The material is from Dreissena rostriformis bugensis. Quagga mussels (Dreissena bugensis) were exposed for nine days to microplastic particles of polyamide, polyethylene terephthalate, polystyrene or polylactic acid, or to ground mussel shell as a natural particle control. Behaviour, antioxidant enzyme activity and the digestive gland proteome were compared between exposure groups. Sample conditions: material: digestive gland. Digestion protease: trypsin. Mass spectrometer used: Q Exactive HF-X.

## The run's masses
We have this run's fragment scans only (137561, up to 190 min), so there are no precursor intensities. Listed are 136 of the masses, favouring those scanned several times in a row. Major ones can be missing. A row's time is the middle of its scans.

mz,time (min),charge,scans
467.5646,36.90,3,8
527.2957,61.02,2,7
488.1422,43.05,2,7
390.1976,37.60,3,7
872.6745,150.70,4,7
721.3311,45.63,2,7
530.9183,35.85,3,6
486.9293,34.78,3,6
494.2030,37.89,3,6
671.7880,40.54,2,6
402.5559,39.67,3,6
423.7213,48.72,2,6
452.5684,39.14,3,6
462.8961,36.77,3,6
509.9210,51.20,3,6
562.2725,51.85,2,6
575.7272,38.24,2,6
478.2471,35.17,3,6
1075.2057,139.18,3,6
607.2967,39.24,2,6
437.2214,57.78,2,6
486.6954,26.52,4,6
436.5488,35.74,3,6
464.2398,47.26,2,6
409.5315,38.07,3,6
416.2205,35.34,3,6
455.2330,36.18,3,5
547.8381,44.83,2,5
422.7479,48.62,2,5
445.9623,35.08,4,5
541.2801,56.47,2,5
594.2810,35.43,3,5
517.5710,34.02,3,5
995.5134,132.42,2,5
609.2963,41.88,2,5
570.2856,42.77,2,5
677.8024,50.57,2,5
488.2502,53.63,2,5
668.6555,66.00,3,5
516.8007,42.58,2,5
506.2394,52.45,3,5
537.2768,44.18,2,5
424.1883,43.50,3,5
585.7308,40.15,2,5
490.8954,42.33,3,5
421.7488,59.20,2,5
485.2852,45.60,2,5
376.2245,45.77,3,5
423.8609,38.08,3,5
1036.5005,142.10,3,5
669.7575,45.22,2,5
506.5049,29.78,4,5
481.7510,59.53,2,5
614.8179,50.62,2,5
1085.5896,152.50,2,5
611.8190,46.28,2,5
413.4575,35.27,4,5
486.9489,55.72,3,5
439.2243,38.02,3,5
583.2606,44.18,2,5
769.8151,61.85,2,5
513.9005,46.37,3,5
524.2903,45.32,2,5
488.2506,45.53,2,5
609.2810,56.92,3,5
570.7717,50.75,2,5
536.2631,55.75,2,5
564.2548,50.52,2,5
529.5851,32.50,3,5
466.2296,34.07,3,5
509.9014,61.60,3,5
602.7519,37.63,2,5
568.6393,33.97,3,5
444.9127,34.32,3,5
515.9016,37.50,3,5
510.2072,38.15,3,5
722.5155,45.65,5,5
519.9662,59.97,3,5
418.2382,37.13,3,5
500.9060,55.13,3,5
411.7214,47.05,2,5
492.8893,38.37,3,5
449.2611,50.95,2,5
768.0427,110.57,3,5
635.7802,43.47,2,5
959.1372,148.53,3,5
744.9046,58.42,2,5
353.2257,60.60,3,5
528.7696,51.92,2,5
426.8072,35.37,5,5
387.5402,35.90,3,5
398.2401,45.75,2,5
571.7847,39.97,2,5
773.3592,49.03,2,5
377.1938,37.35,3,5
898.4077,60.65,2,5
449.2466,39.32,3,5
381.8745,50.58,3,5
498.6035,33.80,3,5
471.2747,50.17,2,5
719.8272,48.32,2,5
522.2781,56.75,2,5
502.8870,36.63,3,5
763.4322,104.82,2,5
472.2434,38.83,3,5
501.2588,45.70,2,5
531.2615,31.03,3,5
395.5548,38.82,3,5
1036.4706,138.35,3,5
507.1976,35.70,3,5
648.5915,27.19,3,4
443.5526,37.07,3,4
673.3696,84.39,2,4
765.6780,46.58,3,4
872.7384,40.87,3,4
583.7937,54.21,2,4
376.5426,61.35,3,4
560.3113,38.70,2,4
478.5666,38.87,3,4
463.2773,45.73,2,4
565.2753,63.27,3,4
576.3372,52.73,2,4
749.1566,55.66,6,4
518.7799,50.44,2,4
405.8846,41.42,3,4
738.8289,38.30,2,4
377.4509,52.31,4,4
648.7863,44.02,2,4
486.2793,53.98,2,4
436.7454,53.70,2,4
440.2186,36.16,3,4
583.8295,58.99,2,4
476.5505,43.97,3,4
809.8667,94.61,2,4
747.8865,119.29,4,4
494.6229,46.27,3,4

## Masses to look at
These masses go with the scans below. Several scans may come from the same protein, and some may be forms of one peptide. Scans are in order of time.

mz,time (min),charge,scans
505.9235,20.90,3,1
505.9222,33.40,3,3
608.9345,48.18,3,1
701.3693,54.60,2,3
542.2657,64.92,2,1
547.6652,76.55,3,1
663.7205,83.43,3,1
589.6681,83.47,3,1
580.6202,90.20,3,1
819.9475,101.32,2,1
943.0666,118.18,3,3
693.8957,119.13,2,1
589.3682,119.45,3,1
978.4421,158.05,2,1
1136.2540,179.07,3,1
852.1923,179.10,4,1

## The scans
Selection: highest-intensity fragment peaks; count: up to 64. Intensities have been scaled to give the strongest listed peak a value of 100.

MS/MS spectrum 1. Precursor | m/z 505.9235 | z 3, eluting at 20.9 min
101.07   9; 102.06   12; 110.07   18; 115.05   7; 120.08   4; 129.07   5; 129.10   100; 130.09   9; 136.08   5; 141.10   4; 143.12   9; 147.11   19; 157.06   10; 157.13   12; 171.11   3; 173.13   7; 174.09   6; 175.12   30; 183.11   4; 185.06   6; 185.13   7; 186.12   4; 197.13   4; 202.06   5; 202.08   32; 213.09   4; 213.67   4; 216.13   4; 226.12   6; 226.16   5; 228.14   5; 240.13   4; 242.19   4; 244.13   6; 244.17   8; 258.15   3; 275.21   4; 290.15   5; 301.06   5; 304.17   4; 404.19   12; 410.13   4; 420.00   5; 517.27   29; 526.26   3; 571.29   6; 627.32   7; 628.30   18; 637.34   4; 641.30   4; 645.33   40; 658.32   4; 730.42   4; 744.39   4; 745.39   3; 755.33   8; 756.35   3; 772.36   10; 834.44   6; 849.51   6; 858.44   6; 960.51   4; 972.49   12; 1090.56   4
Call: SNVDKNNVQLNDR
Certainty: confident
Peak identities: y1 +R (175.12), y2 +D (290.15), y3 +N (404.19), y4 +L (517.27), y5 +Q (645.33), y7 +NV (858.44), y8 +N (972.49), b2 +SN (202.08), b6 (658.32), b7 +N (772.36), y5-18 (627.32), y5-17 (628.30), b2-17 (185.06), b5-18 (526.26), b6-17 (641.30), b7-17 (755.33), a2 (174.09), immonium Q (101.07)

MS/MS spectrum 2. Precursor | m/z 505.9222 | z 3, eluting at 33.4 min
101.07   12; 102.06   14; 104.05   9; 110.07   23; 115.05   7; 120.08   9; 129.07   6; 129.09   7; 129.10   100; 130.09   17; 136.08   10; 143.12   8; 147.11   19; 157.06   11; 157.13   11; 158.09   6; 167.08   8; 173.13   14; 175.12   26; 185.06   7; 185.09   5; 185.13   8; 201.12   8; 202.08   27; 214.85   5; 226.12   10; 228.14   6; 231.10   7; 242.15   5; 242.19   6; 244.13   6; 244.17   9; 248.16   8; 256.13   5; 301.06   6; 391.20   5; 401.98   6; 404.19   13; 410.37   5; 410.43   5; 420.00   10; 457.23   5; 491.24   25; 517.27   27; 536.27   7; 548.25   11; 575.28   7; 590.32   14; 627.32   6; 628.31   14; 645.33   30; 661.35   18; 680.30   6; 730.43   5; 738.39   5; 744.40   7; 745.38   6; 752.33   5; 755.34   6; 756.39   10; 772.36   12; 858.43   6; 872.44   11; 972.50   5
The same precursor as scan 1, but 12 min later. Shared peaks include scan 1's b2, b7, y1, y3, y4, y5, y7 and y8.
Call: SNVDKNNVQLNDR
Certainty: confident
Peak identities: y1 +R (175.12), y3 +ND (404.19), y4 +L (517.27), y5 +Q (645.33), y6 +V (744.40), y7 +N (858.43), y8 +N (972.50), b2 +SN (202.08), b7 (772.36), y1-17 (158.09), y5-18 (627.32), y5-17 (628.31), b2-17 (185.06), b7-17 (755.34), b9-18(2+) (491.24), immonium Q (101.07)

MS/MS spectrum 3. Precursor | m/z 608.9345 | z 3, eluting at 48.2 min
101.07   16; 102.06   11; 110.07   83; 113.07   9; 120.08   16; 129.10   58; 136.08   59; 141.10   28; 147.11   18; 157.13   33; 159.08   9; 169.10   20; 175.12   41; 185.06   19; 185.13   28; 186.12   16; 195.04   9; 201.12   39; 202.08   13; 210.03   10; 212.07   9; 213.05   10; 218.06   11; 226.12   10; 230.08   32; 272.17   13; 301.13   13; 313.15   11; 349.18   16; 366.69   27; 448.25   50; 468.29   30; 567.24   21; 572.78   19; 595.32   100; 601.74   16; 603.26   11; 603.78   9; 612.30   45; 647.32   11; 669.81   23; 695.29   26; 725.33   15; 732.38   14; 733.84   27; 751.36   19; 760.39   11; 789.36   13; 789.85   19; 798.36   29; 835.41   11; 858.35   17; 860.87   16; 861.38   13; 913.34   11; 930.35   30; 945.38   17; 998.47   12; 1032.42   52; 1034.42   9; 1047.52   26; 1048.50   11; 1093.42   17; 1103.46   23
Call: DNEQDGRDYHFVSSR
Certainty: confident
Peak identities: y1 +R (175.12), y3 +SS (349.18), y4 +V (448.25), y5 +F (595.32), y6 +H (732.38), y6(2+) (366.69), y10(2+) (612.30), y11(2+) +D (669.81), y12(2+) +Q (733.84), y13(2+) +E (798.36), b2 +DN (230.08), b8 (930.35), b9 +Y (1093.42), y10-17(2+) (603.78), y12-17(2+) (725.33), y13-18(2+) (789.36), y13-17(2+) (789.85), b2-18 (212.07), b2-17 (213.05), b8-17 (913.34), a2 (202.08), parent-17(3+) (603.26), int YH (301.13), immonium Q (101.07), immonium E (102.06), immonium H (110.07), immonium F (120.08), immonium Y (136.08)

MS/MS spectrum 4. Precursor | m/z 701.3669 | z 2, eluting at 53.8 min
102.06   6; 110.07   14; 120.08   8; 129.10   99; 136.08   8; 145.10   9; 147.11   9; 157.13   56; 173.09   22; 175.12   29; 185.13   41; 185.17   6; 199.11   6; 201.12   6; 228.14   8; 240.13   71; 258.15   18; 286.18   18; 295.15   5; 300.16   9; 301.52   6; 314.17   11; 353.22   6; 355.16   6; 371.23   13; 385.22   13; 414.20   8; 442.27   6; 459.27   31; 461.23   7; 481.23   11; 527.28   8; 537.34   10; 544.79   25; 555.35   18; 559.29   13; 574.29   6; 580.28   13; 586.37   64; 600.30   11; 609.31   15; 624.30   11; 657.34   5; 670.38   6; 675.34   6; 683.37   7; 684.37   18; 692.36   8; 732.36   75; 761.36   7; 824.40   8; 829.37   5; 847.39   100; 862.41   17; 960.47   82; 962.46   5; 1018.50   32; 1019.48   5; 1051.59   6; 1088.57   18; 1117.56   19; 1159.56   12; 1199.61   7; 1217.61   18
Call: AIEKLDGTDINGR
Certainty: confident
Peak identities: y1 +R (175.12), y4 +ING (459.27), y5 +D (574.29), y6 +T (675.34), y7 +G (732.36), y8 +D (847.39), y9 +L (960.47), y10 +K (1088.57), y10(2+) (544.79), y11 +E (1217.61), y11(2+) (609.31), b2 +AI (185.13), b3 +E (314.17), b4 +K (442.27), b5 +L (555.35), b6 +D (670.38), y11-18 (1199.61), y11-18(2+) (600.30), b5-18 (537.34), a2 (157.13), a3 (286.18), int IN (228.14), int EK-18 (240.13), int EK (258.15), int IEK-18 (353.22), int IEK (371.23), immonium E (102.06)

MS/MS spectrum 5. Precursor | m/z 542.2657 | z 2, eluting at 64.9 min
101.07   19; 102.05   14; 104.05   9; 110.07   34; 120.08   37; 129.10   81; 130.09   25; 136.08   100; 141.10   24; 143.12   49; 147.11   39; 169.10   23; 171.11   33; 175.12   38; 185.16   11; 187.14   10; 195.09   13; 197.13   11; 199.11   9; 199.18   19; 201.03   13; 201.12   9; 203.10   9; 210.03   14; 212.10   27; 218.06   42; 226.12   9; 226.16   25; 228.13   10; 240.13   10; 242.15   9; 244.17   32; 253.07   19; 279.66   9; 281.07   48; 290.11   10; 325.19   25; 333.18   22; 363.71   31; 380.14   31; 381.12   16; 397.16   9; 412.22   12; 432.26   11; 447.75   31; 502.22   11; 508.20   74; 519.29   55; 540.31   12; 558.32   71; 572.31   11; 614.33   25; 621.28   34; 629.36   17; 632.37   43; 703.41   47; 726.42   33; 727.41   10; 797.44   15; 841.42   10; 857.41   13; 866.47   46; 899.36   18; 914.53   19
Call: GC[Carbamidomethyl]YALSVTGR
Certainty: confident
Peak identities: y1 +R (175.12), y4 +VTG (432.26), y5 +S (519.29), y6 +L (632.37), y7 +A (703.41), y8 +Y (866.47), b2 +GC[Carbamidomethyl] (218.06), b3 +Y (381.12), immonium Y (136.08)

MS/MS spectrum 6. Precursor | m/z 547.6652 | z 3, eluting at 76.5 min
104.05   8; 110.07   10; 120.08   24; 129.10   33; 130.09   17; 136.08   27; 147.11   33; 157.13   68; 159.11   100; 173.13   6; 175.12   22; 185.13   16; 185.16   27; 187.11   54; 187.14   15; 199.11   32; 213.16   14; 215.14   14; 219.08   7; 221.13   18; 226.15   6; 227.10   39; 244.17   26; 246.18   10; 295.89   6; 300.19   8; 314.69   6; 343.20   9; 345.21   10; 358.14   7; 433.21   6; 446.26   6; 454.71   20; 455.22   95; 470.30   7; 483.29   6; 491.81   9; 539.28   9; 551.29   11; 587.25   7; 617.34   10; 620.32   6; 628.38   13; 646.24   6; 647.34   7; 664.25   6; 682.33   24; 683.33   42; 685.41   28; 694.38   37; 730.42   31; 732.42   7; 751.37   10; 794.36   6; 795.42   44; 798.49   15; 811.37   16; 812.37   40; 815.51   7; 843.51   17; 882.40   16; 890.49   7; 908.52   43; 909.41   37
Call: YTRPVIILGPLKDR
Certainty: probable
Peak identities: y1 +R (175.12), y5 (628.38), y5(2+) (314.69), y6 +G (685.41), y6(2+) (343.20), y7 +L (798.49), b5 (617.34), b6 +I (730.42), b7 +I (843.51), a7 (815.51), immonium Y (136.08)

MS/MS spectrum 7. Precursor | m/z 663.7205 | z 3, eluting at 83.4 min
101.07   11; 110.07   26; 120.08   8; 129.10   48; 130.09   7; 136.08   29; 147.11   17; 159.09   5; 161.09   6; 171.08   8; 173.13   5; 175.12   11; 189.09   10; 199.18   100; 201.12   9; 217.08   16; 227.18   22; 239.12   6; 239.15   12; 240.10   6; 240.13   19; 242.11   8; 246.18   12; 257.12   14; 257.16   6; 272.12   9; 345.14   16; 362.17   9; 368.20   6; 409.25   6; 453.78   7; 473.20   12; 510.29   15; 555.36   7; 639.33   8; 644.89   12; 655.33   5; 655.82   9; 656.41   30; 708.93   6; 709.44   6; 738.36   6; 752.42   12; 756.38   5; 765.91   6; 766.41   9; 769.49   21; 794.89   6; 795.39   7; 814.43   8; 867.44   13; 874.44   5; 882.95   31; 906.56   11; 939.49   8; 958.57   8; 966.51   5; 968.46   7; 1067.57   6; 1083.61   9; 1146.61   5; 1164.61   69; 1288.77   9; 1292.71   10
Call: TSAEALKPSVVHITGPLIR
Certainty: probable
Peak identities: y1 +R (175.12), y5 (555.36), y6 +T (656.41), y7 +I (769.49), y8 +H (906.56), y8(2+) (453.78), y12 (1288.77), y12(2+) (644.89), y13(2+) +K (708.93), b2 +TS (189.09), b11 (1083.61), b2-18 (171.08), b3-18 (242.11), b9-18 (867.44), b10-18 (966.51), a2 (161.09), int AEA (272.12), immonium H (110.07)
Another precursor seems to contribute: IISEQQKPTVDLETYVK [z=3] - y1 (147.11), b2 (227.18), y2 (246.18), y3 (409.25), y4 (510.29), y5 (639.33), y6 (752.42), y10 (1164.61), y11 (1292.71)

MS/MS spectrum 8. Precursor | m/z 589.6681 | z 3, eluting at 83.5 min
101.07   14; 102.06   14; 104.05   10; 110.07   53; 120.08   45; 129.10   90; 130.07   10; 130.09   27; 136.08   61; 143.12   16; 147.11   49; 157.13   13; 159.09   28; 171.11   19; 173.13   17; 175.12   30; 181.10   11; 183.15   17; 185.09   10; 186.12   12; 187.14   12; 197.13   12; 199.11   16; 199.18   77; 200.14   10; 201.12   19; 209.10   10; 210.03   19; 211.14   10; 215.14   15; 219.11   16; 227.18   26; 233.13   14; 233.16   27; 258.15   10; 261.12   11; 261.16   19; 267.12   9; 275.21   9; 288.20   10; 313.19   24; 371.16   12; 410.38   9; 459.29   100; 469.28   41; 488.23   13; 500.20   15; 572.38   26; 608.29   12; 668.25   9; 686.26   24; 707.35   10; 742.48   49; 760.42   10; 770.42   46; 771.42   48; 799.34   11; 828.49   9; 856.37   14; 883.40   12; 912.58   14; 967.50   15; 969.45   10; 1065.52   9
Call: ILPTGDEEGIGIIPSKK
Certainty: probable
Peak identities: y1 +K (147.11), y2 +K (275.21), y4 +PS (459.29), y5 +I (572.38), y7 +GI (742.48), y9 +GI (912.58), b2 +IL (227.18), y1-18 (129.10), y1-17 (130.09), a2 (199.18), int PSK (313.19), int PTGD (371.16), int PTGDE (500.20), immonium E (102.06)

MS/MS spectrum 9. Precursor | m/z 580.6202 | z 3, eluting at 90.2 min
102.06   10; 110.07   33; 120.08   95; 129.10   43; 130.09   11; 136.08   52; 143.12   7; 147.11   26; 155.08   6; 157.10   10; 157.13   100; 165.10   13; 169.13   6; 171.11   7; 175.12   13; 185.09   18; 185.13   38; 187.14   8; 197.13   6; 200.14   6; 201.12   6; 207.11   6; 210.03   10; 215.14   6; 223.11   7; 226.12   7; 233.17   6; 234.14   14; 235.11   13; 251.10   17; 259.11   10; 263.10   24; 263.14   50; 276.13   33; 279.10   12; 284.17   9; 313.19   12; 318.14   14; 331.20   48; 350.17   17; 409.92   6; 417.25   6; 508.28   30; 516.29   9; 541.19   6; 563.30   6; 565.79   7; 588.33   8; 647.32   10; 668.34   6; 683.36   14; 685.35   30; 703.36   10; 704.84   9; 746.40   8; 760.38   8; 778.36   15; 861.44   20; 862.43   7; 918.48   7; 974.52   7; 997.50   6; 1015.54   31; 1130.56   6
Call: ALFDYDPSKDSGLPSK
Certainty: confident
Peak identities: y1 +K (147.11), y2 +S (234.14), y3 +P (331.20), y6 +SGL (588.33), y7 +D (703.36), y9 +SK (918.48), y10 +P (1015.54), y10(2+) (508.28), y11 +D (1130.56), y11(2+) (565.79), y12(2+) +Y (647.32), y13(2+) +D (704.84), y14(2+) +F (778.36), b2 +AL (185.13), y1-18 (129.10), y1-17 (130.09), y3-18 (313.19), y3-18(2+) (157.10), y7-18 (685.35), a2 (157.13), int GL-28 (143.12), int GL (171.11), int PS (185.09), int FD-28 (235.11), int DY-28 (251.10), int FD (263.10), int DY (279.10), int FDYD (541.19), immonium F (120.08), immonium Y (136.08)

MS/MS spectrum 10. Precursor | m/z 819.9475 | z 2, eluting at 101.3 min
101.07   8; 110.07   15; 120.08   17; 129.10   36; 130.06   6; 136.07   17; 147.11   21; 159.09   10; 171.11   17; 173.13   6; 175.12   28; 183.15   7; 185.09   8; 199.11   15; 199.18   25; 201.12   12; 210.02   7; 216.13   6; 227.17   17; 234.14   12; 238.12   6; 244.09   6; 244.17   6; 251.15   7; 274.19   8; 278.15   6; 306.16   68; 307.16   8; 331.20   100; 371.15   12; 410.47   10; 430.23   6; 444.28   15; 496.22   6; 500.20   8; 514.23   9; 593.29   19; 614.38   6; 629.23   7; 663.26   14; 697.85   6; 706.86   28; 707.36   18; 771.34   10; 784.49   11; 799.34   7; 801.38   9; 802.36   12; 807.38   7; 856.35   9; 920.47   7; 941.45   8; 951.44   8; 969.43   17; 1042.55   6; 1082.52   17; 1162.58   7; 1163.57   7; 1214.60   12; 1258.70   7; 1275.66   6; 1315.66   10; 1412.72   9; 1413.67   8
Compared with scan 8, the neutral mass is about 128.10 Da lighter. The peaks in common include scan 8's b2 and y1. Moved by the same mass: scan 8's y4 to 331.20 (y3 here), y5 to 444.28 (y4 here), y7 to 614.38 (y6 here), y9 to 784.49 (y8 here).
Call: ILPTGDEEGIGIIPSK
Certainty: confident
Peak identities: y1 +K (147.11), y2 +S (234.14), y3 +P (331.20), y4 +I (444.28), y6 +GI (614.38), y8 +GI (784.49), y10 +EE (1042.55), y12 +GD (1214.60), y13 +T (1315.66), y14 +P (1412.72), y14(2+) (706.86), b2 +IL (227.17), b11 (1082.52), y1-18 (129.10), y2-18 (216.13), y14-18(2+) (697.85), a2 (199.18), int PTGD (371.15), int PTGDE (500.20)

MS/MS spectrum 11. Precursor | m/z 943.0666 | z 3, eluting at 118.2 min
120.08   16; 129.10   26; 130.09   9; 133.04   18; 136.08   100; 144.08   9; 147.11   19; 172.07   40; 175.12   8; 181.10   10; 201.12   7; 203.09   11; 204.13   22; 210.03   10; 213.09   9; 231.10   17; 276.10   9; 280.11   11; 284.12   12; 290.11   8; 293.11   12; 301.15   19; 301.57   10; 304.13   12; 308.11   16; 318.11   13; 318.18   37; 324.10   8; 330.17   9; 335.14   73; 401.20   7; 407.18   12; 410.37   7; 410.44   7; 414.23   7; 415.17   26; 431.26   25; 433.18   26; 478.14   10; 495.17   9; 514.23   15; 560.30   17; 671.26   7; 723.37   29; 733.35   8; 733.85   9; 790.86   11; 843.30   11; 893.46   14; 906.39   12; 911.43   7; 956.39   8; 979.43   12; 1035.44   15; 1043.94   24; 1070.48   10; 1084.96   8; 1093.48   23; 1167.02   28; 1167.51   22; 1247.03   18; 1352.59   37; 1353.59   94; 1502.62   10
Call: NGYC[Carbamidomethyl]FVEFDDDRDADDAVYELNGK
Certainty: confident
Peak identities: y1 +K (147.11), y2 +G (204.13), y3 +N (318.18), y4 +L (431.26), y5 +E (560.30), y6 +Y (723.37), y8 +AV (893.46), y13(2+) (733.35), y14(2+) +D (790.86), y17(2+) +FDD (979.43), y18(2+) +E (1043.94), y19(2+) +V (1093.48), y20(2+) +F (1167.02), y21(2+) +C[Carbamidomethyl] (1247.03), b2 +NG (172.07), b3 +Y (335.14), b4 +C[Carbamidomethyl] (495.17), y1-18 (129.10), y1-17 (130.09), y3-17 (301.15), y4-17 (414.23), y18-17(2+) (1035.44), y19-17(2+) (1084.96), b3-17 (318.11), b4-17 (478.14), a2 (144.08), int YE (293.11), int C[Carbamidomethyl]F (308.11), int YC[Carbamidomethyl] (324.10), int C[Carbamidomethyl]FV (407.18), immonium F (120.08), immonium C(cam) (133.04), immonium Y (136.08), y13(2+)+i (733.85)

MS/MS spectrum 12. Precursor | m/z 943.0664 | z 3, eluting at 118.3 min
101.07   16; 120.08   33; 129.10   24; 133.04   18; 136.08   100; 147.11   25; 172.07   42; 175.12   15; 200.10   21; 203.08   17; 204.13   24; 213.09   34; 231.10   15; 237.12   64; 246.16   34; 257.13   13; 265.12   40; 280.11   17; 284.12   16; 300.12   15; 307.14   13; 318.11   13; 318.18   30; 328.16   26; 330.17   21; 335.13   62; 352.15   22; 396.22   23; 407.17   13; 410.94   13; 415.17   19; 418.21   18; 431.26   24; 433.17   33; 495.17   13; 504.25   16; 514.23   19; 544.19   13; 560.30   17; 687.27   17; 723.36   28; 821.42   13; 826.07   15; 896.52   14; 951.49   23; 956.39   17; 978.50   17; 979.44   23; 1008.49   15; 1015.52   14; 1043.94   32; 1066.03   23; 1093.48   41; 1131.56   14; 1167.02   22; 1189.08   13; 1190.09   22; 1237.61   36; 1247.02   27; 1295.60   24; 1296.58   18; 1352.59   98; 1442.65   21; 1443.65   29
The same precursor as scan 11 and at about the same time. The peaks in common include scan 11's y3, y4, y5, y6, y18(2+), y19(2+), y20(2+) and y21(2+).
Call: NGYC[Carbamidomethyl]FVEFDDDRDADDAVYELNGK
Certainty: confident
Peak identities: y1 +K (147.11), y2 +G (204.13), y3 +N (318.18), y4 +L (431.26), y5 +E (560.30), y6 +Y (723.36), y9 +DAV (1008.49), y18(2+) (1043.94), y19(2+) +V (1093.48), y20(2+) +F (1167.02), y21(2+) +C[Carbamidomethyl] (1247.02), b2 +NG (172.07), b3 +Y (335.13), b4 +C[Carbamidomethyl] (495.17), y1-18 (129.10), b3-17 (318.11), a3 (307.14), int C[Carbamidomethyl]FV (407.17), immonium F (120.08), immonium C(cam) (133.04), immonium Y (136.08)

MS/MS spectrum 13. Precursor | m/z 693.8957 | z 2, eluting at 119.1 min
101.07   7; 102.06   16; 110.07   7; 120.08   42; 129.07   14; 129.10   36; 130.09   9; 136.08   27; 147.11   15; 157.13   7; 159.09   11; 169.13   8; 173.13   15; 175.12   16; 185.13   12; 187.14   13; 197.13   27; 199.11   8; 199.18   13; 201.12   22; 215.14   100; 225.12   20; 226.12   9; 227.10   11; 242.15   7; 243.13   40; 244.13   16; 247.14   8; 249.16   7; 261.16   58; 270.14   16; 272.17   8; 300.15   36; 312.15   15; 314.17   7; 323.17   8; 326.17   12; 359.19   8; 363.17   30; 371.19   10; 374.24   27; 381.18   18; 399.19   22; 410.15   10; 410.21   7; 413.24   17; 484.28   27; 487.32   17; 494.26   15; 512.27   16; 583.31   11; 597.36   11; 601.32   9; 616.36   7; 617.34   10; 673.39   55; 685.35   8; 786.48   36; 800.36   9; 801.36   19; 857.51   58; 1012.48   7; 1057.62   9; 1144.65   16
Call: ELSSLALGELINK
Certainty: confident
Peak identities: y1 +K (147.11), y2 +N (261.16), y3 +I (374.24), y4 +L (487.32), y5 +E (616.36), y6 +G (673.39), y7 +L (786.48), y8 +A (857.51), y10 +SL (1057.62), y11 +S (1144.65), b2 +EL (243.13), b6 (601.32), y1-18 (129.10), y1-17 (130.09), y2-17 (244.13), b2-18 (225.12), b3-18 (312.15), b4-18 (399.19), b5-18 (512.27), b6-18 (583.31), a1 (102.06), a2 (215.14), int LA-28 (157.13), int LS-28 (173.13), int LA (185.13), int LS (201.12), int ALG (242.15), int LGE (300.15), int SSLA (359.19), int ALGE (371.19), int LGEL (413.24)

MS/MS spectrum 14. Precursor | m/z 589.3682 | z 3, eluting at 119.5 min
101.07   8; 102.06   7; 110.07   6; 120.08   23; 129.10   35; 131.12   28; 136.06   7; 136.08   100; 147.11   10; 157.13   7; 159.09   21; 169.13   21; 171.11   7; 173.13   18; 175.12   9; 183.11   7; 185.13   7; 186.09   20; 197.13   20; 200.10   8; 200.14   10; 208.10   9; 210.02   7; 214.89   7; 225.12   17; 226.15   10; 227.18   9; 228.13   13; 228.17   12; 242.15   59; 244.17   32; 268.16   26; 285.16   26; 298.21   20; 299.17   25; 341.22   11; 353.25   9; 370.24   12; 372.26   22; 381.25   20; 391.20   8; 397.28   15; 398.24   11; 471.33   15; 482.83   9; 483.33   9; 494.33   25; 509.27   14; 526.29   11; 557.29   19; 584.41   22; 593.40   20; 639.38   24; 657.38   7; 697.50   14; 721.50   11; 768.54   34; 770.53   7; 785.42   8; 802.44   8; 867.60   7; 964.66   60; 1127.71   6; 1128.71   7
Call: LQVANLYPVAILVKPK
Certainty: confident
Peak identities: y1 +K (147.11), y2 +P (244.17), y3 +K (372.26), y4 +V (471.33), y5 +L (584.41), y6 +I (697.50), y7 +A (768.54), y8 +V (867.60), y9 +P (964.66), y9(2+) (482.83), y10 +Y (1127.71), b2 +LQ (242.15), b3 +V (341.22), b5 +AN (526.29), b6 +L (639.38), b7 +Y (802.44), y1-18 (129.10), y2-18 (226.15), b2-17 (225.12), b5-17 (509.27), b7-17 (785.42), int AI-28 (157.13), int PV-28 (169.13), int VA (171.11), int AI (185.13), int AN (186.09), int PV (197.13), int QV-28 (200.14), int IL (227.18), int QV (228.13), int VK (228.17), int PVA (268.16), int VAN (285.16), int AIL (298.21), int QVA (299.17), int PVAI (381.25), int NLY (391.20), int VAIL (397.28), int VANL (398.24), int PVAIL (494.33), int PVAILV (593.40), immonium Q (101.07), immonium Y (136.08), y9(2+)+i (483.33), y10+i (1128.71)

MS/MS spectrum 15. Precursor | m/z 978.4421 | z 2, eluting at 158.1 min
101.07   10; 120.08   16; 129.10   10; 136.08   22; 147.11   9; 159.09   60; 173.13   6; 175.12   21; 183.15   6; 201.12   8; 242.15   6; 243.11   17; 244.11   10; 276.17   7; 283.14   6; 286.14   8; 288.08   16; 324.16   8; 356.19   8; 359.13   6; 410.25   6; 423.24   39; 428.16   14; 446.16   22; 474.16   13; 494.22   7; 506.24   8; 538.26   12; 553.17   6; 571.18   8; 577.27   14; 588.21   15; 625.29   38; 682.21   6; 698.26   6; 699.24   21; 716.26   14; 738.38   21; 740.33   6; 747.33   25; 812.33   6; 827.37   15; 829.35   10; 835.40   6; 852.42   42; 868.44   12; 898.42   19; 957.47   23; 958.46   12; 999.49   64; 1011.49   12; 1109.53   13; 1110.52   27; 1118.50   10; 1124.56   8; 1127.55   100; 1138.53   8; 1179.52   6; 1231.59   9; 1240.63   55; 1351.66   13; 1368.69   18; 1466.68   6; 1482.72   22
Call: DDGWNQIQFNLSDFTR
Certainty: confident
Peak identities: y1 +R (175.12), y2 +T (276.17), y3 +F (423.24), y4 +D (538.26), y5 +S (625.29), y6 +L (738.38), y7 +N (852.42), y8 +F (999.49), y9 +Q (1127.55), y10 +I (1240.63), y11 +Q (1368.69), y12 +N (1482.72), b3 +DDG (288.08), b4 +W (474.16), b5 +N (588.21), b6 +Q (716.26), b7 +I (829.35), y7-17 (835.40), y9-18 (1109.53), y9-17 (1110.52), y11-17 (1351.66), b5-17 (571.18), b6-18 (698.26), b6-17 (699.24), b7-17 (812.33), a4 (446.16), int LS-28 (173.13), int LS (201.12), int QI (242.15), int NQ (243.11), int GW (244.11), int NQI (356.19), int DGW (359.13), immonium Q (101.07), immonium F (120.08), immonium W (159.09)

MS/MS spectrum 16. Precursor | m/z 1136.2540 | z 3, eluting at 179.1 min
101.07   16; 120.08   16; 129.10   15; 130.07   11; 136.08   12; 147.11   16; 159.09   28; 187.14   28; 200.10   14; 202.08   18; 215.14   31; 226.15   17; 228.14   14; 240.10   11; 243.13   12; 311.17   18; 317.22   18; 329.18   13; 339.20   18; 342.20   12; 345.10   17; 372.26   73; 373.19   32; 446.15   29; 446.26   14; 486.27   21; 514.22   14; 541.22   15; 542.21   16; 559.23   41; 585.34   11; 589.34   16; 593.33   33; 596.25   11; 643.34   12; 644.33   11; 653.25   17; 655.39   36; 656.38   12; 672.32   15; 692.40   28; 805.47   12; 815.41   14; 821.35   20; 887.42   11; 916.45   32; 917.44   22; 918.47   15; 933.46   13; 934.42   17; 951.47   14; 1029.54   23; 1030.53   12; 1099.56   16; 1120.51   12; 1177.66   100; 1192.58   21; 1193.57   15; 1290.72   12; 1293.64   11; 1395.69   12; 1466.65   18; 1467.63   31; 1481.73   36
Call: ITDNDIQSLVLEIVGTNVSTTYITC[Carbamidomethyl]PADPKK at M+1
Certainty: probable
Peak identities: y1 +K (147.11), y3 +PK (372.26), y7 (815.41), y8 +T (916.45), y9 +I (1029.54), y11 +TY (1293.64), y13 +ST (1481.73), b2 +IT (215.14), b5 +DND (559.23), b6 +I (672.32), b8 +QS (887.42), b10 +LV (1099.56), y1-18 (129.10), b5-18 (541.22), b5-17 (542.21), a2 (187.14), a6 (644.33), int IQS-18 (311.17), int IQS (329.18), int VLE (342.20), int DND (345.10), int TDND (446.15), immonium Q (101.07), immonium Y (136.08)

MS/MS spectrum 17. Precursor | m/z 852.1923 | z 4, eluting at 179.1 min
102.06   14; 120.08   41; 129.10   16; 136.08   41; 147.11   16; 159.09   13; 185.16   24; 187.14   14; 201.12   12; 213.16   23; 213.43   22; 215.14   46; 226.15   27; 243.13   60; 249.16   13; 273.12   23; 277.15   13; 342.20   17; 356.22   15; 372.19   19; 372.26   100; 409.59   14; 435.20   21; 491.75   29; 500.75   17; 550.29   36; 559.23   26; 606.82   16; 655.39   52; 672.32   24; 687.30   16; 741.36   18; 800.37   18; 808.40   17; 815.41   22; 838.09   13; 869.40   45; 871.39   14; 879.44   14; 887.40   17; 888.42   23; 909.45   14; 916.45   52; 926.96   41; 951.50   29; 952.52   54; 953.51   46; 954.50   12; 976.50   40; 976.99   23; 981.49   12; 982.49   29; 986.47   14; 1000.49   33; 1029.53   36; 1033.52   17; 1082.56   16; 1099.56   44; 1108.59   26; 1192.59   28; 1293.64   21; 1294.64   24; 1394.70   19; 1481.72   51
Call: ITDNDIQSLVLEIVGTNVSTTYITC[Carbamidomethyl]PADPKK
Certainty: confident
Peak identities: y1 +K (147.11), y3 +PK (372.26), y6 +PAD (655.39), y7 +C[Carbamidomethyl] (815.41), y8 +T (916.45), y9 +I (1029.53), y10 +Y (1192.59), y11 +T (1293.64), y12 +T (1394.70), y13 +S (1481.72), y13(2+) (741.36), y17(2+) (926.96), y18(2+) +V (976.50), b2 +IT (215.14), b5 +DND (559.23), b6 +I (672.32), b7 +Q (800.37), b8 +S (887.40), b9 +L (1000.49), b10 +V (1099.56), y1-18 (129.10), b8-18 (869.40), b9-18 (982.49), a2 (187.14), int LV-28 (185.16), int SL (201.12), int LV (213.16), int PK (226.15), int LE (243.13), int YI-28 (249.16), int GTN (273.12), int YI (277.15), int VLE (342.20), int LEI (356.22), int VGTN (372.19), immonium E (102.06), immonium Y (136.08), y11+i (1294.64)

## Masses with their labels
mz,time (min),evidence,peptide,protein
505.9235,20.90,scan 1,SNVDKNNVQLNDR,Uncharacterized protein (A0A9D4JFD7)
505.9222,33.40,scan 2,SNVDKNNVQLNDR,Uncharacterized protein (A0A9D4JFD7)
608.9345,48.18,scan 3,DNEQDGRDYHFVSSR,Uncharacterized protein (A0A9D4JFD7)
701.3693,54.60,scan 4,AIEKLDGTDINGR,Serine/arginine-rich splicing factor 5 (A0A9D4KV70)
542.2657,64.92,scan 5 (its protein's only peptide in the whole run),GC[Carbamidomethyl]YALSVTGR,Transcription elongation factor SPT4 (A0A9D4EUZ6) (rests on one peptide)
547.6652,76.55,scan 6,YTRPVIILGPLKDR,Uncharacterized protein (A0A9D4JFD7)
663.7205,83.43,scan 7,TSAEALKPSVVHITGPLIR,Uncharacterized protein (A0A9D4S1L6)
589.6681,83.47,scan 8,ILPTGDEEGIGIIPSKK,Uncharacterized protein (A0A9D4JFD7)
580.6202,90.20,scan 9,ALFDYDPSKDSGLPSK,Uncharacterized protein (A0A9D4JFD7)
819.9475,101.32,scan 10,ILPTGDEEGIGIIPSK,Uncharacterized protein (A0A9D4JFD7)
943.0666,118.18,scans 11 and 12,NGYC[Carbamidomethyl]FVEFDDDRDADDAVYELNGK,Serine/arginine-rich splicing factor 5 (A0A9D4KV70)
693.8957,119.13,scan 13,ELSSLALGELINK,Uncharacterized protein (A0A9D4S1L6)
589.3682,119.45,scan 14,LQVANLYPVAILVKPK,Uncharacterized protein (A0A9D4JFD7)
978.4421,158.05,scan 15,DDGWNQIQFNLSDFTR,CFA20 domain-containing protein (A0A9D4DYL4)
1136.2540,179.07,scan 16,ITDNDIQSLVLEIVGTNVSTTYITC[Carbamidomethyl]PADPKK at M+1,CFA20 domain-containing protein (A0A9D4DYL4)
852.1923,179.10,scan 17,ITDNDIQSLVLEIVGTNVSTTYITC[Carbamidomethyl]PADPKK,CFA20 domain-containing protein (A0A9D4DYL4)

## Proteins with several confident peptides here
- Scans 1, 2, 3, 6, 8, 9, 10 and 14: 7 peptides of Uncharacterized protein (DPMN_134997, A0A9D4JFD7, Dreissena polymorpha). These scans cover residues 145-160, 186-202, 221-233, 293-306, 332-346 and 398-413 of its 484 residues.
- Scans 4, 11 and 12: 2 peptides of Serine/arginine-rich splicing factor 5 (DPMN_088791, A0A9D4KV70, Dreissena polymorpha). These scans cover residues 69-92 and 198-210 of its 313 residues.
- Scans 7 and 13: 2 peptides of Uncharacterized protein (DPMN_011176, A0A9D4S1L6, Dreissena polymorpha). These scans cover residues 3-34 of its 77 residues.
- Scans 15, 16 and 17: 2 peptides of CFA20 domain-containing protein (DPMN_169936, A0A9D4DYL4, Dreissena polymorpha). These scans cover residues 37-67 and 126-141 of its 191 residues.